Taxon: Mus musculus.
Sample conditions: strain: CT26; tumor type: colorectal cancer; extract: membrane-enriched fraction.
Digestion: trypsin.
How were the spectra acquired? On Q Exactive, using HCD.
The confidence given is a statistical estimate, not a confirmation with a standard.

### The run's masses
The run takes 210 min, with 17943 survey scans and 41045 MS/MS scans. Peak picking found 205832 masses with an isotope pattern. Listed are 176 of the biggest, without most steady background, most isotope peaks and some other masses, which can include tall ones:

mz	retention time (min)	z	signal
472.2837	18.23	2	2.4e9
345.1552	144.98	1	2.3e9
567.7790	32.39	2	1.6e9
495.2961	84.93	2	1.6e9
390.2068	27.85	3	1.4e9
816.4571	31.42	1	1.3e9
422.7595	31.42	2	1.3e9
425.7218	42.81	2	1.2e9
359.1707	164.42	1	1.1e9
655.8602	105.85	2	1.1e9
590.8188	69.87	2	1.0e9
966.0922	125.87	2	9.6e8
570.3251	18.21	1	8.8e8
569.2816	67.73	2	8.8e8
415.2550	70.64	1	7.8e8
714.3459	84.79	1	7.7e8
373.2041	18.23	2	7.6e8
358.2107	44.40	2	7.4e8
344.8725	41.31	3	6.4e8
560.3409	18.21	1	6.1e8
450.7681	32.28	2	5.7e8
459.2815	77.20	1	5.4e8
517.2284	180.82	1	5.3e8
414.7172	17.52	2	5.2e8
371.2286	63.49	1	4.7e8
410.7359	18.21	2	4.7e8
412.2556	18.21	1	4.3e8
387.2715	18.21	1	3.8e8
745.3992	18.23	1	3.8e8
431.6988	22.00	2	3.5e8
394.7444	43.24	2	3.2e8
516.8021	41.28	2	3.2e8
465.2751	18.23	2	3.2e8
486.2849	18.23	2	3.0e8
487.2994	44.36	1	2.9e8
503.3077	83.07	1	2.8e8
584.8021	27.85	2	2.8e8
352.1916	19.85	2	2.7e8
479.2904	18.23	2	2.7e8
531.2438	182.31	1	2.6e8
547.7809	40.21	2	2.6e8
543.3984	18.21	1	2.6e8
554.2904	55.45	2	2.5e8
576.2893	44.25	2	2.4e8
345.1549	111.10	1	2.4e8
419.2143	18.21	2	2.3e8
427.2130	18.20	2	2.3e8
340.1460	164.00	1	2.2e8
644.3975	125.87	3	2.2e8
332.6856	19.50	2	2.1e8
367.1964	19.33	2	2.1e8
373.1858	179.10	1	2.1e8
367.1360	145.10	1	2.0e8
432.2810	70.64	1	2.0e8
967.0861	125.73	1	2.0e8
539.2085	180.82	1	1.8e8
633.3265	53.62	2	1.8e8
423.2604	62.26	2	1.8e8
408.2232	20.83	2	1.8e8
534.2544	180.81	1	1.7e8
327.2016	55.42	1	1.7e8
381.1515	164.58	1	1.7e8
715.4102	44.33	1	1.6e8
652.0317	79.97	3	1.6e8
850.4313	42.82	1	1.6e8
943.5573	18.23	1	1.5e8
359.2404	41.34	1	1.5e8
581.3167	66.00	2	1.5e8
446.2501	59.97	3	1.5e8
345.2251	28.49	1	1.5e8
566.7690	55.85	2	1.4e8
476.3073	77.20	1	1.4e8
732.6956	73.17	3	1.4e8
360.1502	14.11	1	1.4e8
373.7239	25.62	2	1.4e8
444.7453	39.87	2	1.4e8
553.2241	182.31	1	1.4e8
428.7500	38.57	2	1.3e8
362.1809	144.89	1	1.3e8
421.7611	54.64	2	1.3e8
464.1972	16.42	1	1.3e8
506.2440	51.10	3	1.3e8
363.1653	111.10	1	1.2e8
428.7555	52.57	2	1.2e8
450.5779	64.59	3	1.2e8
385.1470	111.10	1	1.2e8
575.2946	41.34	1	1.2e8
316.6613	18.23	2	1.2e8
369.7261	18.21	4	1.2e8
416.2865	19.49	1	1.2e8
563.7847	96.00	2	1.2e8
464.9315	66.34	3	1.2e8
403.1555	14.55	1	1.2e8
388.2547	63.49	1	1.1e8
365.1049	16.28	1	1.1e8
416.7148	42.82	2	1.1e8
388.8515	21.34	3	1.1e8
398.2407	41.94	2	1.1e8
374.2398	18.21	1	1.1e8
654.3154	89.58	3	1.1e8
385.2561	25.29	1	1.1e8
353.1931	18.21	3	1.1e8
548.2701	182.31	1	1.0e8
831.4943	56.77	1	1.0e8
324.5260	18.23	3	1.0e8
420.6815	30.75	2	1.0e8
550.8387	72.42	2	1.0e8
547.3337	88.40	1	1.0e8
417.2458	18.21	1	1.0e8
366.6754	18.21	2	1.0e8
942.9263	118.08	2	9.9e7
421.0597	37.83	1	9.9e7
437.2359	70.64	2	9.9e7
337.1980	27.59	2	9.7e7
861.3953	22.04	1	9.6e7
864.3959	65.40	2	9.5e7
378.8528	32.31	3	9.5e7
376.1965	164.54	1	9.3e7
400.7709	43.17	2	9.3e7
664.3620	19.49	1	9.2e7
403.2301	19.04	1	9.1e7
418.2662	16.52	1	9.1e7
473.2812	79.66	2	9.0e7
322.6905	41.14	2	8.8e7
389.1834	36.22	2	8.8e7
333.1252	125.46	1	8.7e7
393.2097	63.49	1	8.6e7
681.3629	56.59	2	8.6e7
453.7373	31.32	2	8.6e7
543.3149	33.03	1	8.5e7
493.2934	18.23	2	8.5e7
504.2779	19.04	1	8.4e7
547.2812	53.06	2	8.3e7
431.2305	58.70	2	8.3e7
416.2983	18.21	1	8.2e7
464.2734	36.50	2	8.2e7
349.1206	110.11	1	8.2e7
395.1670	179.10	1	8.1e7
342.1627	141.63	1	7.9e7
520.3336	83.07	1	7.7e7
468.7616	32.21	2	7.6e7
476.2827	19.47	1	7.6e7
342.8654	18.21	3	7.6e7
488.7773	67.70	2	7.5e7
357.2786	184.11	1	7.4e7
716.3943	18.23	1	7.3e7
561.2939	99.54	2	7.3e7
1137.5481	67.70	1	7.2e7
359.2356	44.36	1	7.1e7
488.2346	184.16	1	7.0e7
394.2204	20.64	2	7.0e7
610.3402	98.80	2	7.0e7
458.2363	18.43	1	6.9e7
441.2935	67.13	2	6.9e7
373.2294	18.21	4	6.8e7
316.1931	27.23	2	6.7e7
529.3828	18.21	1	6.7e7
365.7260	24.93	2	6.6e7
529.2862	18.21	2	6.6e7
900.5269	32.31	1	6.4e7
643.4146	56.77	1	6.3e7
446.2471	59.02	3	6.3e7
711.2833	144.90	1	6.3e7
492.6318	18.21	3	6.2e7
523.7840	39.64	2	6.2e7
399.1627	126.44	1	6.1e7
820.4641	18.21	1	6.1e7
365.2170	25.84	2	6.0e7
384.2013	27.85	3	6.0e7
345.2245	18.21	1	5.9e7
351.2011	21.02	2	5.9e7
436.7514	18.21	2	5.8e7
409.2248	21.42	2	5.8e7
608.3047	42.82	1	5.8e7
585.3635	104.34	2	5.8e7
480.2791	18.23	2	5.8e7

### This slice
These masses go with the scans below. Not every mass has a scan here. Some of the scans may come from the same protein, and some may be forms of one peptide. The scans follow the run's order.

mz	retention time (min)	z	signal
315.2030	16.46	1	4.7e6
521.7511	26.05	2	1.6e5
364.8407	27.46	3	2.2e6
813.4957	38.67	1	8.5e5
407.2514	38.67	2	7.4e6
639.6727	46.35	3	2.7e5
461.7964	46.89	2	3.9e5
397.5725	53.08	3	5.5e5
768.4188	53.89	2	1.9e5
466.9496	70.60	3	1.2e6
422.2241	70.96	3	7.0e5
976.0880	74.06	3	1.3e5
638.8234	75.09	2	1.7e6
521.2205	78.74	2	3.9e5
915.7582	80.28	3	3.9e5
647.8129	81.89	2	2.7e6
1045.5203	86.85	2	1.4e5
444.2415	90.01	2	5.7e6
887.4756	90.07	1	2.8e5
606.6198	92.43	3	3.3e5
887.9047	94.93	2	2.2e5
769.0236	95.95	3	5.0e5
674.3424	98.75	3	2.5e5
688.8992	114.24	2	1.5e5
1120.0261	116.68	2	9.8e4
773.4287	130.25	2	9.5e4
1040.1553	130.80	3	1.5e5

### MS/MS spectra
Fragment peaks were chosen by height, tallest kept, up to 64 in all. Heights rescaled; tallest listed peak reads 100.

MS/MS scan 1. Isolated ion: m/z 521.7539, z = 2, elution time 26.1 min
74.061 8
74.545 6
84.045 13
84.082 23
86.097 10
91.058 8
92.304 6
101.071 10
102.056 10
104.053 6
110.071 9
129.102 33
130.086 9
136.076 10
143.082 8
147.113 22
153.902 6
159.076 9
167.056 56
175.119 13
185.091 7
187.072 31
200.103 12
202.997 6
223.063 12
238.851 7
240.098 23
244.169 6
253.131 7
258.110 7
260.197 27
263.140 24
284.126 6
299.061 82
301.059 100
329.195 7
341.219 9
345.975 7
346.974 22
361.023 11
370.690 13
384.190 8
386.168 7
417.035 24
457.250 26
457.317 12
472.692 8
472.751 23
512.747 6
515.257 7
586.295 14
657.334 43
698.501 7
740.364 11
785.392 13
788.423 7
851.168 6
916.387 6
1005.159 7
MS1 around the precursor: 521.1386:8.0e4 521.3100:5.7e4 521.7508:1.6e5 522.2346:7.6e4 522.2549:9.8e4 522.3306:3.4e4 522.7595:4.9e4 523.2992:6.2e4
Assigned peaks:
mz,ion
84.045,immonium E-H2O
101.071,immonium Q
102.056,immonium E
159.076,a2
175.119,y1
187.072,b2
240.098,b3-H2O
258.110,b3
384.190,y8-H2O^2
386.168,b4
457.250,y5
512.747,precursor-H2O^2
586.295,y6
657.334,y7
785.392,y8
Sequence: DAAQAEGGPAR (prob. 0.90)
Source protein: Nitric oxide-associated protein 1 (Noa1, Q9JJG9)

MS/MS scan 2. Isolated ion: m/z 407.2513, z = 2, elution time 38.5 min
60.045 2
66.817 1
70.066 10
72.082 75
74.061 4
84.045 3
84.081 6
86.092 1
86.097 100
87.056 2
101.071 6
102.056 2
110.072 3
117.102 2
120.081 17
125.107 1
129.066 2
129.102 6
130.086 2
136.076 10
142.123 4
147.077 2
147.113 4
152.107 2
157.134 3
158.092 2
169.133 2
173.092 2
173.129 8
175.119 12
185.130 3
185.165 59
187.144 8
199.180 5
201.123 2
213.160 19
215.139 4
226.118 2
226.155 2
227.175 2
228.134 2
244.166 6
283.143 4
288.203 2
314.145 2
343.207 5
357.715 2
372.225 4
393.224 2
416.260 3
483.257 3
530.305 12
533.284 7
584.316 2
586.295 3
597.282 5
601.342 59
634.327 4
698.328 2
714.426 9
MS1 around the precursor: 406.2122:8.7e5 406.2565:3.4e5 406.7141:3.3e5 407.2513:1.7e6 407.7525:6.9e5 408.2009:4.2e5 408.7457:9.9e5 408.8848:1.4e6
Assigned peaks:
mz,ion
72.082,immonium V
84.045,immonium Q-NH3
86.097,immonium L/I
87.056,immonium N
101.071,immonium Q
157.134,int(LA-CO)
158.092,y1-NH3
175.119,y1
185.130,int(LA)
185.165,a2
213.160,b2
288.203,y2
314.145,int(ANQ)
357.715,y6^2
416.260,y3
530.305,y4
584.316,y5-NH3
601.342,y5
714.426,y6
Sequence: VLANQLR (prob. 0.99)
Source protein: human endogenous retrovirus K endopeptidase (gag, Q61213)

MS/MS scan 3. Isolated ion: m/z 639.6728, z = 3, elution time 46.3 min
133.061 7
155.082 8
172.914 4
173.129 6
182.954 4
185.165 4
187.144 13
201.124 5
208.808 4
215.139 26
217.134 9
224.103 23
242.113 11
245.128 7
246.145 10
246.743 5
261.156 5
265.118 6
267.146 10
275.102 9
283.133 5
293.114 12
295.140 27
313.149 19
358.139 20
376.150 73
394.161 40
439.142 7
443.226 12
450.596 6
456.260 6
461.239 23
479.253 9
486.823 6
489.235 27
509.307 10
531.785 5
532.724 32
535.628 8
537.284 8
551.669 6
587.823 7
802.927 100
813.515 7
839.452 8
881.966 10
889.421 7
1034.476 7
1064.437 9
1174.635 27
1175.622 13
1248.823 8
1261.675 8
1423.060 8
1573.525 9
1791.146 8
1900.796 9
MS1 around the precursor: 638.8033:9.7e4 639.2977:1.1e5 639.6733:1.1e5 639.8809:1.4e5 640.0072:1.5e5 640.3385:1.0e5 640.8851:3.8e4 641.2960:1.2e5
Assigned peaks:
mz,ion
155.082,b2
201.124,y2-NH3
224.103,b3-H2O
242.113,b3
295.140,b4-H2O
313.149,b4
509.307,y5
587.823,y11^2
802.927,y15^2
881.966,y17^2
1174.635,y11
1261.675,y12
Sequence: GPSAPFVSPHSSTRPPPAK (prob. 0.90)
Source protein: 28S rRNA (cytosine-C(5))-methyltransferase (Nop2, Q922K7)

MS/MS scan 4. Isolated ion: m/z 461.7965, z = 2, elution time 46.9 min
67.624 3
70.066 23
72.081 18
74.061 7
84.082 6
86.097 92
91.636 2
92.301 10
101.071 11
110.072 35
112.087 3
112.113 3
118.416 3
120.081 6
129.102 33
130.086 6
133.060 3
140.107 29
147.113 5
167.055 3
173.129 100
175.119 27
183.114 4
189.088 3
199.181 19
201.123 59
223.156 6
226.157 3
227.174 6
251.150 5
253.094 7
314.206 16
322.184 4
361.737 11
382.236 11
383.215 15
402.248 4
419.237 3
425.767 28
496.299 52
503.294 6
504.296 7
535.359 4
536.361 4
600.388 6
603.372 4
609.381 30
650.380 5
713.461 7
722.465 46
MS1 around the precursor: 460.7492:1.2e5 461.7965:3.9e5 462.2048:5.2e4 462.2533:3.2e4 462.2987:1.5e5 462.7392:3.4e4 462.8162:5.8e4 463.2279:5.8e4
Assigned peaks:
mz,ion
72.081,immonium V
74.061,a1
86.097,immonium L/I
110.072,immonium H
112.087,immonium R-NH3
173.129,a2
175.119,y1
183.114,b2-H2O
199.181,int(LI-CO)
201.123,b2
227.174,int(LI)
314.206,b3
322.184,int(IAH)
361.737,y6^2
383.215,y3
496.299,y4
609.381,y5
722.465,y6
Sequence: TVLIIAHR (prob. 0.95); TVLLIAHR (prob. 0.05)
Mass alone cannot separate the I and L versions.
Source protein: ATP-binding cassette sub-family B member 10, mitochondrial (Abcb10, Q9JI39) (or a close relative)

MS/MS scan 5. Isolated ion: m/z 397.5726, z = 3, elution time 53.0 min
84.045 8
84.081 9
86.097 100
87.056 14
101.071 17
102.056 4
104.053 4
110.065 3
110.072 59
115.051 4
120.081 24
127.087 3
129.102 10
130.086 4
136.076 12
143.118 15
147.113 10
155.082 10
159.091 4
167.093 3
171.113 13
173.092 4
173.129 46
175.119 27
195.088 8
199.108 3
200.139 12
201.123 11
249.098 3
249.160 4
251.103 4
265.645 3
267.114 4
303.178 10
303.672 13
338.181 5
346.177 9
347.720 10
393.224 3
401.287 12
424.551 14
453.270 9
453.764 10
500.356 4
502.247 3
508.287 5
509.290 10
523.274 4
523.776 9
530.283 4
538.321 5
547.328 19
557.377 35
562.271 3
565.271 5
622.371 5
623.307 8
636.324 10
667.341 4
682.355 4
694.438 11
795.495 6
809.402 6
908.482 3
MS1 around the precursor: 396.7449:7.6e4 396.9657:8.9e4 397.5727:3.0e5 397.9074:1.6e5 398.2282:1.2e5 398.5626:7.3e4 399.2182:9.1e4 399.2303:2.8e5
Assigned peaks:
mz,ion
84.045,immonium Q-NH3
86.097,immonium L/I
101.071,immonium Q
110.072,immonium H
127.087,a2
143.118,int(GL-CO)
155.082,b2
167.093,int(HG-CO)
171.113,int(GL)
175.119,y1
195.088,int(HG)
346.177,b7^2
347.720,y6^2
401.287,y3
453.270,y8-H2O^2
453.764,y8-NH3^2
500.356,y4
538.321,y10-H2O^2
547.328,y10^2
557.377,y5
694.438,y6
Sequence: PGLQTHGVIIR (prob. 0.99)
Source protein: Protein RRP5 homolog (Pdcd11, Q6NS46)

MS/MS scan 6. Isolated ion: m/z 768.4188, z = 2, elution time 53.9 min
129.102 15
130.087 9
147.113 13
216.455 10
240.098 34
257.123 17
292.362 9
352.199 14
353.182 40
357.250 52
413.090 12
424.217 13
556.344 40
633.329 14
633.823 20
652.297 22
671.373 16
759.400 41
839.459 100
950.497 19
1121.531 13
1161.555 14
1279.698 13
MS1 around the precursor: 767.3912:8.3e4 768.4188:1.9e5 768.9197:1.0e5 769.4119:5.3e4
Assigned peaks:
mz,ion
129.102,y1-H2O
130.087,y1-NH3
147.113,y1
240.098,b2-NH3
257.123,b2
352.199,b3-H2O
353.182,b3-NH3
357.250,y3
424.217,b4-NH3
556.344,y6
671.373,y7
759.400,precursor-H2O^2
839.459,y9
950.497,y10-NH3
1161.555,b12-H2O
1279.698,y13
Sequence: QQLAQQPAN[+0.9840]GAAPLK (prob. 0.90)
Source protein: 28S rRNA (cytosine-C(5))-methyltransferase (Nop2, Q922K7)

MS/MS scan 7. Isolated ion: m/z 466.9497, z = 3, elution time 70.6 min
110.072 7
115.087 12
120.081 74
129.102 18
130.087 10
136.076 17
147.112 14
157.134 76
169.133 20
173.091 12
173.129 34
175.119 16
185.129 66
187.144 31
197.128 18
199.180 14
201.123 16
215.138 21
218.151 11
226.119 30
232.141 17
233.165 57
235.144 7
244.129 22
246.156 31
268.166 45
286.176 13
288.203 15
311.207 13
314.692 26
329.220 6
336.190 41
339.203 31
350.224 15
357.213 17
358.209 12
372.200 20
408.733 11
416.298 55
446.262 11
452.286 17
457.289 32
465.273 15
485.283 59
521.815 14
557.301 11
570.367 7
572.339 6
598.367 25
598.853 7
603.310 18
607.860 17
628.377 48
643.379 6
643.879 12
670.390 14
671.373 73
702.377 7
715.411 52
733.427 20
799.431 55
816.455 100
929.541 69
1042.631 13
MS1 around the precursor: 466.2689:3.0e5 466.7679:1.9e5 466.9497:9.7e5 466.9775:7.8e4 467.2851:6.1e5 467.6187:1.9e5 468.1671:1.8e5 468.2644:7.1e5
Assigned peaks:
mz,ion
129.102,y1-H2O
130.087,y1-NH3
147.112,y1
157.134,a2
173.091,int(AT)
185.129,b2
187.144,int(TI-CO)
197.128,int(TI-H2O)
215.138,int(TI)
226.119,int(AAT-H2O)
244.129,int(AAT)
268.166,int(ATI-H2O)
286.176,int(ATI)
314.692,y5^2
329.220,a4
339.203,b4-H2O
357.213,b4
358.209,y6^2
408.733,y7^2
416.298,y3
452.286,b5-H2O
465.273,y8^2
521.815,y9^2
572.339,y10^2
598.853,y11-H2O^2
607.860,y11^2
628.377,y5
643.379,y12^2
715.411,y6
799.431,y7-NH3
816.455,y7
929.541,y8
1042.631,y9
Sequence: IAATILTSPDLRK (prob. 0.99)
Source protein: Aspartate aminotransferase, mitochondrial (Got2, P05202)
Looks chimeric with: RTNIIPVLEDAR/3 at m/z 466.27, with y1 175.119, y2 246.156, b3 372.200, b4 485.283, b5 598.367, y5 603.310, y6 702.377

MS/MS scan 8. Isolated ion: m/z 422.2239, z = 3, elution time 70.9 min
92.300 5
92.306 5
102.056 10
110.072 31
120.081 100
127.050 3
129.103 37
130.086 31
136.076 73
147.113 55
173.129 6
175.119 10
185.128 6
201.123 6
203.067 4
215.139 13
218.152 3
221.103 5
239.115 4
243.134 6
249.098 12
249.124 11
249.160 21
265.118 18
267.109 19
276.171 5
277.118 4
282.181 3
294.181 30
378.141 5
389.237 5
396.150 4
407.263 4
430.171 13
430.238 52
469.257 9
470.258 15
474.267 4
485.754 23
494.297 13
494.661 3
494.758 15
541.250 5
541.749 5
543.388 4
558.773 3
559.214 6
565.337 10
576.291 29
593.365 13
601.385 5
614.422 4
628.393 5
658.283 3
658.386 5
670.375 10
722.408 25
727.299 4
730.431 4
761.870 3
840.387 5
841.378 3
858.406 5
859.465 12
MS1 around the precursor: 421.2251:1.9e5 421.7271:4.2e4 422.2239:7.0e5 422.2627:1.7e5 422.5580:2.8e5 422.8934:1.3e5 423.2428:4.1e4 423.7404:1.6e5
Assigned peaks:
mz,ion
102.056,immonium E
110.072,immonium H
120.081,immonium F
129.103,y1-H2O
130.086,y1-NH3
136.076,immonium Y
147.113,y1
173.129,int(SL-CO)
201.123,int(SL)
239.115,int(EH-CO)
249.098,int(EH-H2O)
249.160,a2
267.109,int(EH)
276.171,y2-H2O
294.181,y2
378.141,int(EHE-H2O)
396.150,int(EHE)
407.263,y3
430.171,int(YEH)
430.238,y7^2
485.754,y8-H2O^2
494.297,y4
494.758,y8^2
559.214,int(YEHE)
576.291,y9^2
593.365,y5
722.408,y6
840.387,b7-H2O
858.406,b7
859.465,y7
Sequence: LYEHEVSLFK (prob. 0.99)
Source protein: CCAAT/enhancer-binding protein zeta (Cebpz, P53569)

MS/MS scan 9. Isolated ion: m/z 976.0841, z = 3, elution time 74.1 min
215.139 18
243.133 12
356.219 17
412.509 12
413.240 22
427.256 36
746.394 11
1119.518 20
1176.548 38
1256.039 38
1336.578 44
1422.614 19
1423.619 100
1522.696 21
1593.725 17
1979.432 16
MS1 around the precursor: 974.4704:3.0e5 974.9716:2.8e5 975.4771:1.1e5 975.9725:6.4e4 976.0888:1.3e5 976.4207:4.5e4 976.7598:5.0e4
Assigned peaks: none
Sequence: unassigned

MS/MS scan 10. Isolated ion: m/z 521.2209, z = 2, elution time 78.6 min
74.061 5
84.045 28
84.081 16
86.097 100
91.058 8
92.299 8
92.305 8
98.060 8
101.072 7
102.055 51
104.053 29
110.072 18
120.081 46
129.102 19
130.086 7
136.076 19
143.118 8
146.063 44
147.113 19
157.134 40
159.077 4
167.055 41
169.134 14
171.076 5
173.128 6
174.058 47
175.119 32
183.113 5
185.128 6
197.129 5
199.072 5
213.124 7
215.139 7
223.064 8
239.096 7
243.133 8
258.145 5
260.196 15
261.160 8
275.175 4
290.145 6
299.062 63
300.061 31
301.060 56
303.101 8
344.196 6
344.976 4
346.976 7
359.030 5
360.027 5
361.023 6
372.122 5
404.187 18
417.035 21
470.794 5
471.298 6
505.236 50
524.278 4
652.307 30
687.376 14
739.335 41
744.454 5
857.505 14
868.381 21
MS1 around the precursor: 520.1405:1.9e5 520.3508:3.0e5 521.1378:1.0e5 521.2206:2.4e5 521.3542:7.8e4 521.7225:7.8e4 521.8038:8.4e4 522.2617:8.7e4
Assigned peaks:
mz,ion
74.061,immonium T
84.045,immonium E-H2O
102.055,immonium E
104.053,immonium M
120.081,immonium F
146.063,a1
174.058,b1
175.119,y1
290.145,y2
303.101,b2
372.122,b3-H2O
404.187,y3
505.236,y4
652.307,y5
739.335,y6
868.381,y7
Sequence: [+42.0106]-MESFTNDR (prob. 0.99)
Source protein: Leucyl-cystinyl aminopeptidase (Lnpep, Q8C129)

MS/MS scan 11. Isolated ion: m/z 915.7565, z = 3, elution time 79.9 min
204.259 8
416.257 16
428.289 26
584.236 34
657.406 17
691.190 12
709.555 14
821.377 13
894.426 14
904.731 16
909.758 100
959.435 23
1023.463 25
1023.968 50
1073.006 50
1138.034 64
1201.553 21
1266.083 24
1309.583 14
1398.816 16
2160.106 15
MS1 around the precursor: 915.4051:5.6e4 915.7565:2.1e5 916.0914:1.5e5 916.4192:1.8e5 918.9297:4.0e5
Assigned peaks:
mz,ion
416.257,y3
584.236,b5-NH3
657.406,y5
894.426,y14^2
909.758,precursor-H2O^3
1023.463,y16^2
1023.968,y16^2+i
1073.006,y17^2
1201.553,y19^2
Sequence: QSQQEVEEEEREEEEEAQIIQR (prob. 0.90)
Source protein: Something about silencing protein 10 (Utp3, Q9JI13)

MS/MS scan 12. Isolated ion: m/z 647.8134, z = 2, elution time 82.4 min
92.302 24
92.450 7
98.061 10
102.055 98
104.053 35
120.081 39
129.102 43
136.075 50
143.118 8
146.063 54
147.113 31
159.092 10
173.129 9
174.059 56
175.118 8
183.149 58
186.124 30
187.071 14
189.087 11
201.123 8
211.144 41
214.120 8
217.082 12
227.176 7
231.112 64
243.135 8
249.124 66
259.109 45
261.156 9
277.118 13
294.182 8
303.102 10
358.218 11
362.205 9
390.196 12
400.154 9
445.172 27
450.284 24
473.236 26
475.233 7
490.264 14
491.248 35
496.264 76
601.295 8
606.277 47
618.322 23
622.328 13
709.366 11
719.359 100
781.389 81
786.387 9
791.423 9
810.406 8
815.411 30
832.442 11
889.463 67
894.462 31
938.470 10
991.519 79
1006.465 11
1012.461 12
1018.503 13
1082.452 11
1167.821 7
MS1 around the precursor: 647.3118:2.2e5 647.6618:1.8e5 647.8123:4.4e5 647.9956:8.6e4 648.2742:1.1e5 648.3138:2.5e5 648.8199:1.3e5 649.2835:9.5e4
Assigned peaks:
mz,ion
102.055,a1
120.081,immonium F
129.102,y1-H2O
147.113,y1
249.124,a2
259.109,b2-H2O
277.118,b2
390.196,y4
445.172,b4-H2O
473.236,y5-H2O
491.248,y5
606.277,y6
719.359,y7
815.411,y8-NH3
832.442,y8
889.463,y9
1018.503,y10
Sequence: EFEGILDTGADK (prob. 0.99)
Source protein: human endogenous retrovirus K endopeptidase (gag, Q61213)
Looks chimeric with: TDLEKDIISDTSGDFRK/3 at m/z 647.33, with b2 217.082, y3 450.284, y5 622.328, y6 709.366, y7 810.406

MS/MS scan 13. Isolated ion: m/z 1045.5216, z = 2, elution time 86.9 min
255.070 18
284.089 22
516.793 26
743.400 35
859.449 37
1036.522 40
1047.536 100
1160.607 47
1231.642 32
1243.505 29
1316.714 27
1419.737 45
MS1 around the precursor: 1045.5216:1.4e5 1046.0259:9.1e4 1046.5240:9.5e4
Assigned peaks:
mz,ion
859.449,y7
1036.522,precursor-H2O^2
1047.536,y9
1160.607,y10
1231.642,y11
1419.737,y13
Sequence: QLGQDESTAITSEQNDILK (prob. 0.90)
Source protein: Protein PRRC2C (Prrc2c, Q3TLH4)

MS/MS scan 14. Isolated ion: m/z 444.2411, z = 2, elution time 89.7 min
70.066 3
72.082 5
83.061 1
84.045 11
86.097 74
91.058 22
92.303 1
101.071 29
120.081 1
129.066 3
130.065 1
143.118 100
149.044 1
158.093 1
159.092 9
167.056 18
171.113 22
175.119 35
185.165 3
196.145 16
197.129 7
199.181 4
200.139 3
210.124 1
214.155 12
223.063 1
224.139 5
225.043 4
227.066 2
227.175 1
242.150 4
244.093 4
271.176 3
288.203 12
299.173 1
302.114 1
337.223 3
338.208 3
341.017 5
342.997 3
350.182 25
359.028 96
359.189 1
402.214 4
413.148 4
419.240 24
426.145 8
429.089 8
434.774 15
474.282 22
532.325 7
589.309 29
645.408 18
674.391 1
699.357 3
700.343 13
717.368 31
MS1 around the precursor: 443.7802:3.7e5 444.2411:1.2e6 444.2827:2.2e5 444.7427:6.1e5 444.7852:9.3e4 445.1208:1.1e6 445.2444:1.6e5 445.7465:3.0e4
Assigned peaks:
mz,ion
84.045,immonium Q-NH3
86.097,immonium L/I
101.071,immonium Q
143.118,a2
158.093,y1-NH3
159.092,immonium W
171.113,b2
175.119,y1
214.155,int(LQ-CO)
242.150,int(LQ)
244.093,int(QD)
271.176,a3
288.203,y2
299.173,b3
302.114,int(DW)
350.182,y5-H2O^2
359.189,y5^2
474.282,y3
589.309,y4
699.357,y5-H2O
700.343,y5-NH3
717.368,y5
Sequence: GLQDWLR (prob. 0.99)
Source protein: human endogenous retrovirus K endopeptidase (gag, Q61213)

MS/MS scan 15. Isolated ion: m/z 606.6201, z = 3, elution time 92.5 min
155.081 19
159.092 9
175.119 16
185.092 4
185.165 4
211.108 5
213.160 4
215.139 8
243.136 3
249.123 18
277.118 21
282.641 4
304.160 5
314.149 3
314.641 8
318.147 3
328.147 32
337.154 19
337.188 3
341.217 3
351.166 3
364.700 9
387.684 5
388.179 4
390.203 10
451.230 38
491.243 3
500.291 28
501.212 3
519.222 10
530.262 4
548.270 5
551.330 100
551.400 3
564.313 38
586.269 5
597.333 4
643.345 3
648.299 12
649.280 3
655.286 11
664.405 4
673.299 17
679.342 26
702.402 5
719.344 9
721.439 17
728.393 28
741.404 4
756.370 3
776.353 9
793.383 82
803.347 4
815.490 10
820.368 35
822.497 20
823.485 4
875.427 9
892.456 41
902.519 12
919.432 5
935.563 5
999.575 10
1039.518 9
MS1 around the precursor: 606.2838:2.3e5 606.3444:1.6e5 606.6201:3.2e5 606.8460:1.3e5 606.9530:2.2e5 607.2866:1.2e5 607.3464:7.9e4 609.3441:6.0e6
Assigned peaks: none
Sequence: no confident match

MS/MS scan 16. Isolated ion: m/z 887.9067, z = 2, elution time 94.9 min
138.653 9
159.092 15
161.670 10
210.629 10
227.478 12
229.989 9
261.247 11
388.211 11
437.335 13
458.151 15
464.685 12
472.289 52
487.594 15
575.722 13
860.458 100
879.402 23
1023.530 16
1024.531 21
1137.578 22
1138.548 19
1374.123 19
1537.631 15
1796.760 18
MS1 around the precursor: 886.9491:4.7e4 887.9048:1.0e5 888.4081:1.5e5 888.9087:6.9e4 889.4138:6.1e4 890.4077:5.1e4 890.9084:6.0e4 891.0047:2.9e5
Assigned peaks:
mz,ion
159.092,immonium W
458.151,b3-NH3
472.289,y4
860.458,y7
879.402,precursor-NH3^2
1023.530,y8
1137.578,y9
Sequence: QC[+57.0215]WYNYPYQPLSR (prob. 0.90)
Source protein: Ceramide synthase 5 (Cers5, Q9D6K9)

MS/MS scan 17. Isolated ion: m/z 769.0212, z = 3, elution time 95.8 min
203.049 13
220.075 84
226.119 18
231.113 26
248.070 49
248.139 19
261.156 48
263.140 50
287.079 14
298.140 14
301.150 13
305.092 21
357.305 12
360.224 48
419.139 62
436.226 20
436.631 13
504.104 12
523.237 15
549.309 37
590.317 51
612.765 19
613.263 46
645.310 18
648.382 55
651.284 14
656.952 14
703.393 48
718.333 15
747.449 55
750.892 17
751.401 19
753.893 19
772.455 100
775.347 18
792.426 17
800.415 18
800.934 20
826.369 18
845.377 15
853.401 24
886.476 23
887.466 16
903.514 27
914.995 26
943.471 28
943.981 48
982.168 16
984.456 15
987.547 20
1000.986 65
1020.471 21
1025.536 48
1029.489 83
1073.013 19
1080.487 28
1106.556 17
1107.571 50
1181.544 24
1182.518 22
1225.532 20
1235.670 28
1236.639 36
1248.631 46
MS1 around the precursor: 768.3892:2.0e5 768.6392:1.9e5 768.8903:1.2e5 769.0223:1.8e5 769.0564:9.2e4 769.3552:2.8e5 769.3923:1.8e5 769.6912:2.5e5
Assigned peaks:
mz,ion
220.075,a2
248.070,b2
261.156,y2
287.079,b3-H2O
305.092,b3
360.224,y3
590.317,y5
703.393,y6
750.892,y13^2
800.415,y14^2
886.476,y8-NH3
903.514,y8
943.471,y18^2
943.981,y18^2+i
1000.986,y19^2
1029.489,y20^2
1073.013,y21^2
1235.670,y11
Sequence: C[+57.0215]SGN[+0.9840]GGGDVHQGFQSLLTEVNK (prob. 0.98)
Source protein: Serpin B6 (Serpinb6, Q60854)

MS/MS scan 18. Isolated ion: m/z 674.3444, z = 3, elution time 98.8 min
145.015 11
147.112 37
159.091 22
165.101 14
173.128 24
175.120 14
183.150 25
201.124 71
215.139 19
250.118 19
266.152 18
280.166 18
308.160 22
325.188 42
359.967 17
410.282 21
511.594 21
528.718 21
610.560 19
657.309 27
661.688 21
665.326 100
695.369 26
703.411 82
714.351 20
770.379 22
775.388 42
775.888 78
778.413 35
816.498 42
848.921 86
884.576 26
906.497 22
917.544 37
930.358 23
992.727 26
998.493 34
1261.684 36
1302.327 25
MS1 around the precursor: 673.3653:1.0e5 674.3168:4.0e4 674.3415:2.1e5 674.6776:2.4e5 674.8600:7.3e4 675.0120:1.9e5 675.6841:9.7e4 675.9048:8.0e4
Assigned peaks:
mz,ion
147.112,y1
159.091,immonium W
308.160,b3-NH3
325.188,b3
695.369,y12^2
703.411,y5
775.388,y13^2
775.888,y13^2+i
816.498,y6
848.921,y14^2
917.544,y7
1261.684,y10
Sequence: NPLFC[+57.0215]GAENTTLWELKK (prob. 0.99)
Source protein: CCAAT/enhancer-binding protein zeta (Cebpz, P53569)

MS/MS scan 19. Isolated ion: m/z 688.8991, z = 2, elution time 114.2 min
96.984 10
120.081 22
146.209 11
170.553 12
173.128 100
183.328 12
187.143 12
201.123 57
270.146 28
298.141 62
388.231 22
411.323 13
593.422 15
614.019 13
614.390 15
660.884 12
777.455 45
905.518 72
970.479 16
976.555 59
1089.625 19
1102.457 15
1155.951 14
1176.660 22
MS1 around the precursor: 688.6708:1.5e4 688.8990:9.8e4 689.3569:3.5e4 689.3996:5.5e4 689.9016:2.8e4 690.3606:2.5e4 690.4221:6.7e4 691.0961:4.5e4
Assigned peaks:
mz,ion
173.128,a2
201.123,b2
270.146,b3-H2O
388.231,y3
614.390,y5
777.455,y6
905.518,y7
976.555,y8
1089.625,y9
1176.660,y10
Sequence: SISLAQYLINVR (prob. 0.99)
Source protein: Poly(rC)-binding protein 2 (Pcbp2, Q61990)

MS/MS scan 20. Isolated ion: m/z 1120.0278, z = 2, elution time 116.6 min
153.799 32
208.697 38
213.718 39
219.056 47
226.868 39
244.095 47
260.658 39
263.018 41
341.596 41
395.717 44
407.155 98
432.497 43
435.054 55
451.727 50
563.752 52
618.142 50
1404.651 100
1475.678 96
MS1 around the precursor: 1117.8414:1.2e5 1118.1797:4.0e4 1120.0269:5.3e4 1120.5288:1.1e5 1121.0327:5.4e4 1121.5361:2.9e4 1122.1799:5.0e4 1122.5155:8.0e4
Assigned peaks:
mz,ion
244.095,b2
407.155,b3
1404.651,y13
1475.678,y14
Sequence: QDYLMLATLDENEEVVDGGK (prob. 0.60)
Source protein: CCAAT/enhancer-binding protein zeta (Cebpz, P53569), if the peptide is right

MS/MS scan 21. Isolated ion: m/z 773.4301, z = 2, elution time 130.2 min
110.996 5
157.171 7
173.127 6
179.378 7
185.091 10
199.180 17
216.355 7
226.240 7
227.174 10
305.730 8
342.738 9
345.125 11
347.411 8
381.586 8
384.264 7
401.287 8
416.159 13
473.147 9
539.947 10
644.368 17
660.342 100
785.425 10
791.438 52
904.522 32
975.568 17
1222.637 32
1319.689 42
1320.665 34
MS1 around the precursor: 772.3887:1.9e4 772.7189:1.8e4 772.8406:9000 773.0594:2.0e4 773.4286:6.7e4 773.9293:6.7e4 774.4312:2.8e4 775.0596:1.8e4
Assigned peaks:
mz,ion
185.091,int(PS)
199.180,a2
227.174,b2
345.125,int(PSC[+57.0215])
384.264,y3-NH3
401.287,y3
416.159,int(PSC[+57.0215]A)
644.368,y5
660.342,y11^2
791.438,y6
904.522,y7
975.568,y8
1222.637,y10
1319.689,y11
Sequence: LLPSC[+57.0215]ALFQDLLR (prob. 0.99)
Source protein: Polyprenal reductase (Srd5a3, Q9WUP4)

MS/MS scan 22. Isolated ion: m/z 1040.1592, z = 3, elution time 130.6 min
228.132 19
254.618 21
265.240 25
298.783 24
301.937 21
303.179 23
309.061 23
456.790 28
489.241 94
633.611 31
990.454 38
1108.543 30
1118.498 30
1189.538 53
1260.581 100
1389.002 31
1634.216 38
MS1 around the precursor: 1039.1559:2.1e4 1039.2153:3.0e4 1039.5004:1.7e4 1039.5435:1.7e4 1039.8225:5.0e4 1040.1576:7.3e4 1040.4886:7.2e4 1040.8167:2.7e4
Assigned peaks:
mz,ion
303.179,y3
489.241,y5
990.454,y10
1118.498,y11
1189.538,y12
1260.581,y13
Sequence: NFSVSHLLDLEEAGDMVAAQADESVGEAGR picked at isotope +1 (prob. 0.60)
Source protein: Paired mesoderm homeobox protein 1 (Prrx1, P63013), if the peptide is right

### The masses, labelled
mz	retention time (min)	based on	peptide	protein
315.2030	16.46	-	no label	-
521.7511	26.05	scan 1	DAAQAEGGPAR	Noa1
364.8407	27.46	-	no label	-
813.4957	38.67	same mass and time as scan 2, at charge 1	VLANQLR	gag
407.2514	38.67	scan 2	VLANQLR	gag
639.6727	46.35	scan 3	GPSAPFVSPHSSTRPPPAK	Nop2
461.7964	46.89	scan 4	TVLIIAHR	Abcb10 (or a close relative)
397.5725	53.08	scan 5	PGLQTHGVIIR	Pdcd11
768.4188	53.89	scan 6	QQLAQQPAN[+0.9840]GAAPLK	Nop2
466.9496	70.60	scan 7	IAATILTSPDLRK	Got2
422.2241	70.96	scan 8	LYEHEVSLFK	Cebpz
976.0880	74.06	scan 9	no label	-
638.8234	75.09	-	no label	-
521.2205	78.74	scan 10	[+42.0106]-MESFTNDR	Lnpep
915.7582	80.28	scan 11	QSQQEVEEEEREEEEEAQIIQR	Utp3
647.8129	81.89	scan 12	EFEGILDTGADK	gag
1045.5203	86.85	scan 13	QLGQDESTAITSEQNDILK	Prrc2c
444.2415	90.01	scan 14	GLQDWLR	gag
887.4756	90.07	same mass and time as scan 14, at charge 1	GLQDWLR	gag
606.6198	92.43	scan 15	no label	-
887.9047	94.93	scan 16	QC[+57.0215]WYNYPYQPLSR	Cers5
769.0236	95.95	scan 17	C[+57.0215]SGN[+0.9840]GGGDVHQGFQSLLTEVNK	Serpinb6
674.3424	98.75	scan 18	NPLFC[+57.0215]GAENTTLWELKK	Cebpz
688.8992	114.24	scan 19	SISLAQYLINVR	Pcbp2
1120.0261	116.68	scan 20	QDYLMLATLDENEEVVDGGK (uncertain)	Cebpz, if the peptide is right
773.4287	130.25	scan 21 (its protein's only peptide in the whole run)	LLPSC[+57.0215]ALFQDLLR	Srd5a3 (rests on one peptide)
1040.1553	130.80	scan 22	NFSVSHLLDLEEAGDMVAAQADESVGEAGR picked at isotope +1 (uncertain)	Prrx1, if the peptide is right

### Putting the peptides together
- Scans 2, 12 and 14: 3 peptides of human endogenous retrovirus K endopeptidase (gag, Q61213). These scans cover residues 148-154, 420-426 and 689-700 of its 827 residues.
- Scans 3 and 6: 2 peptides of 28S rRNA (cytosine-C(5))-methyltransferase (Nop2, Q922K7). These scans cover residues 739-753 and 760-778 of its 793 residues.
- Scans 8 and 18: 2 peptides of CCAAT/enhancer-binding protein zeta (Cebpz, P53569). These scans cover residues 212-221 and 703-719 of its 1052 residues. Scan 20 may belong here too.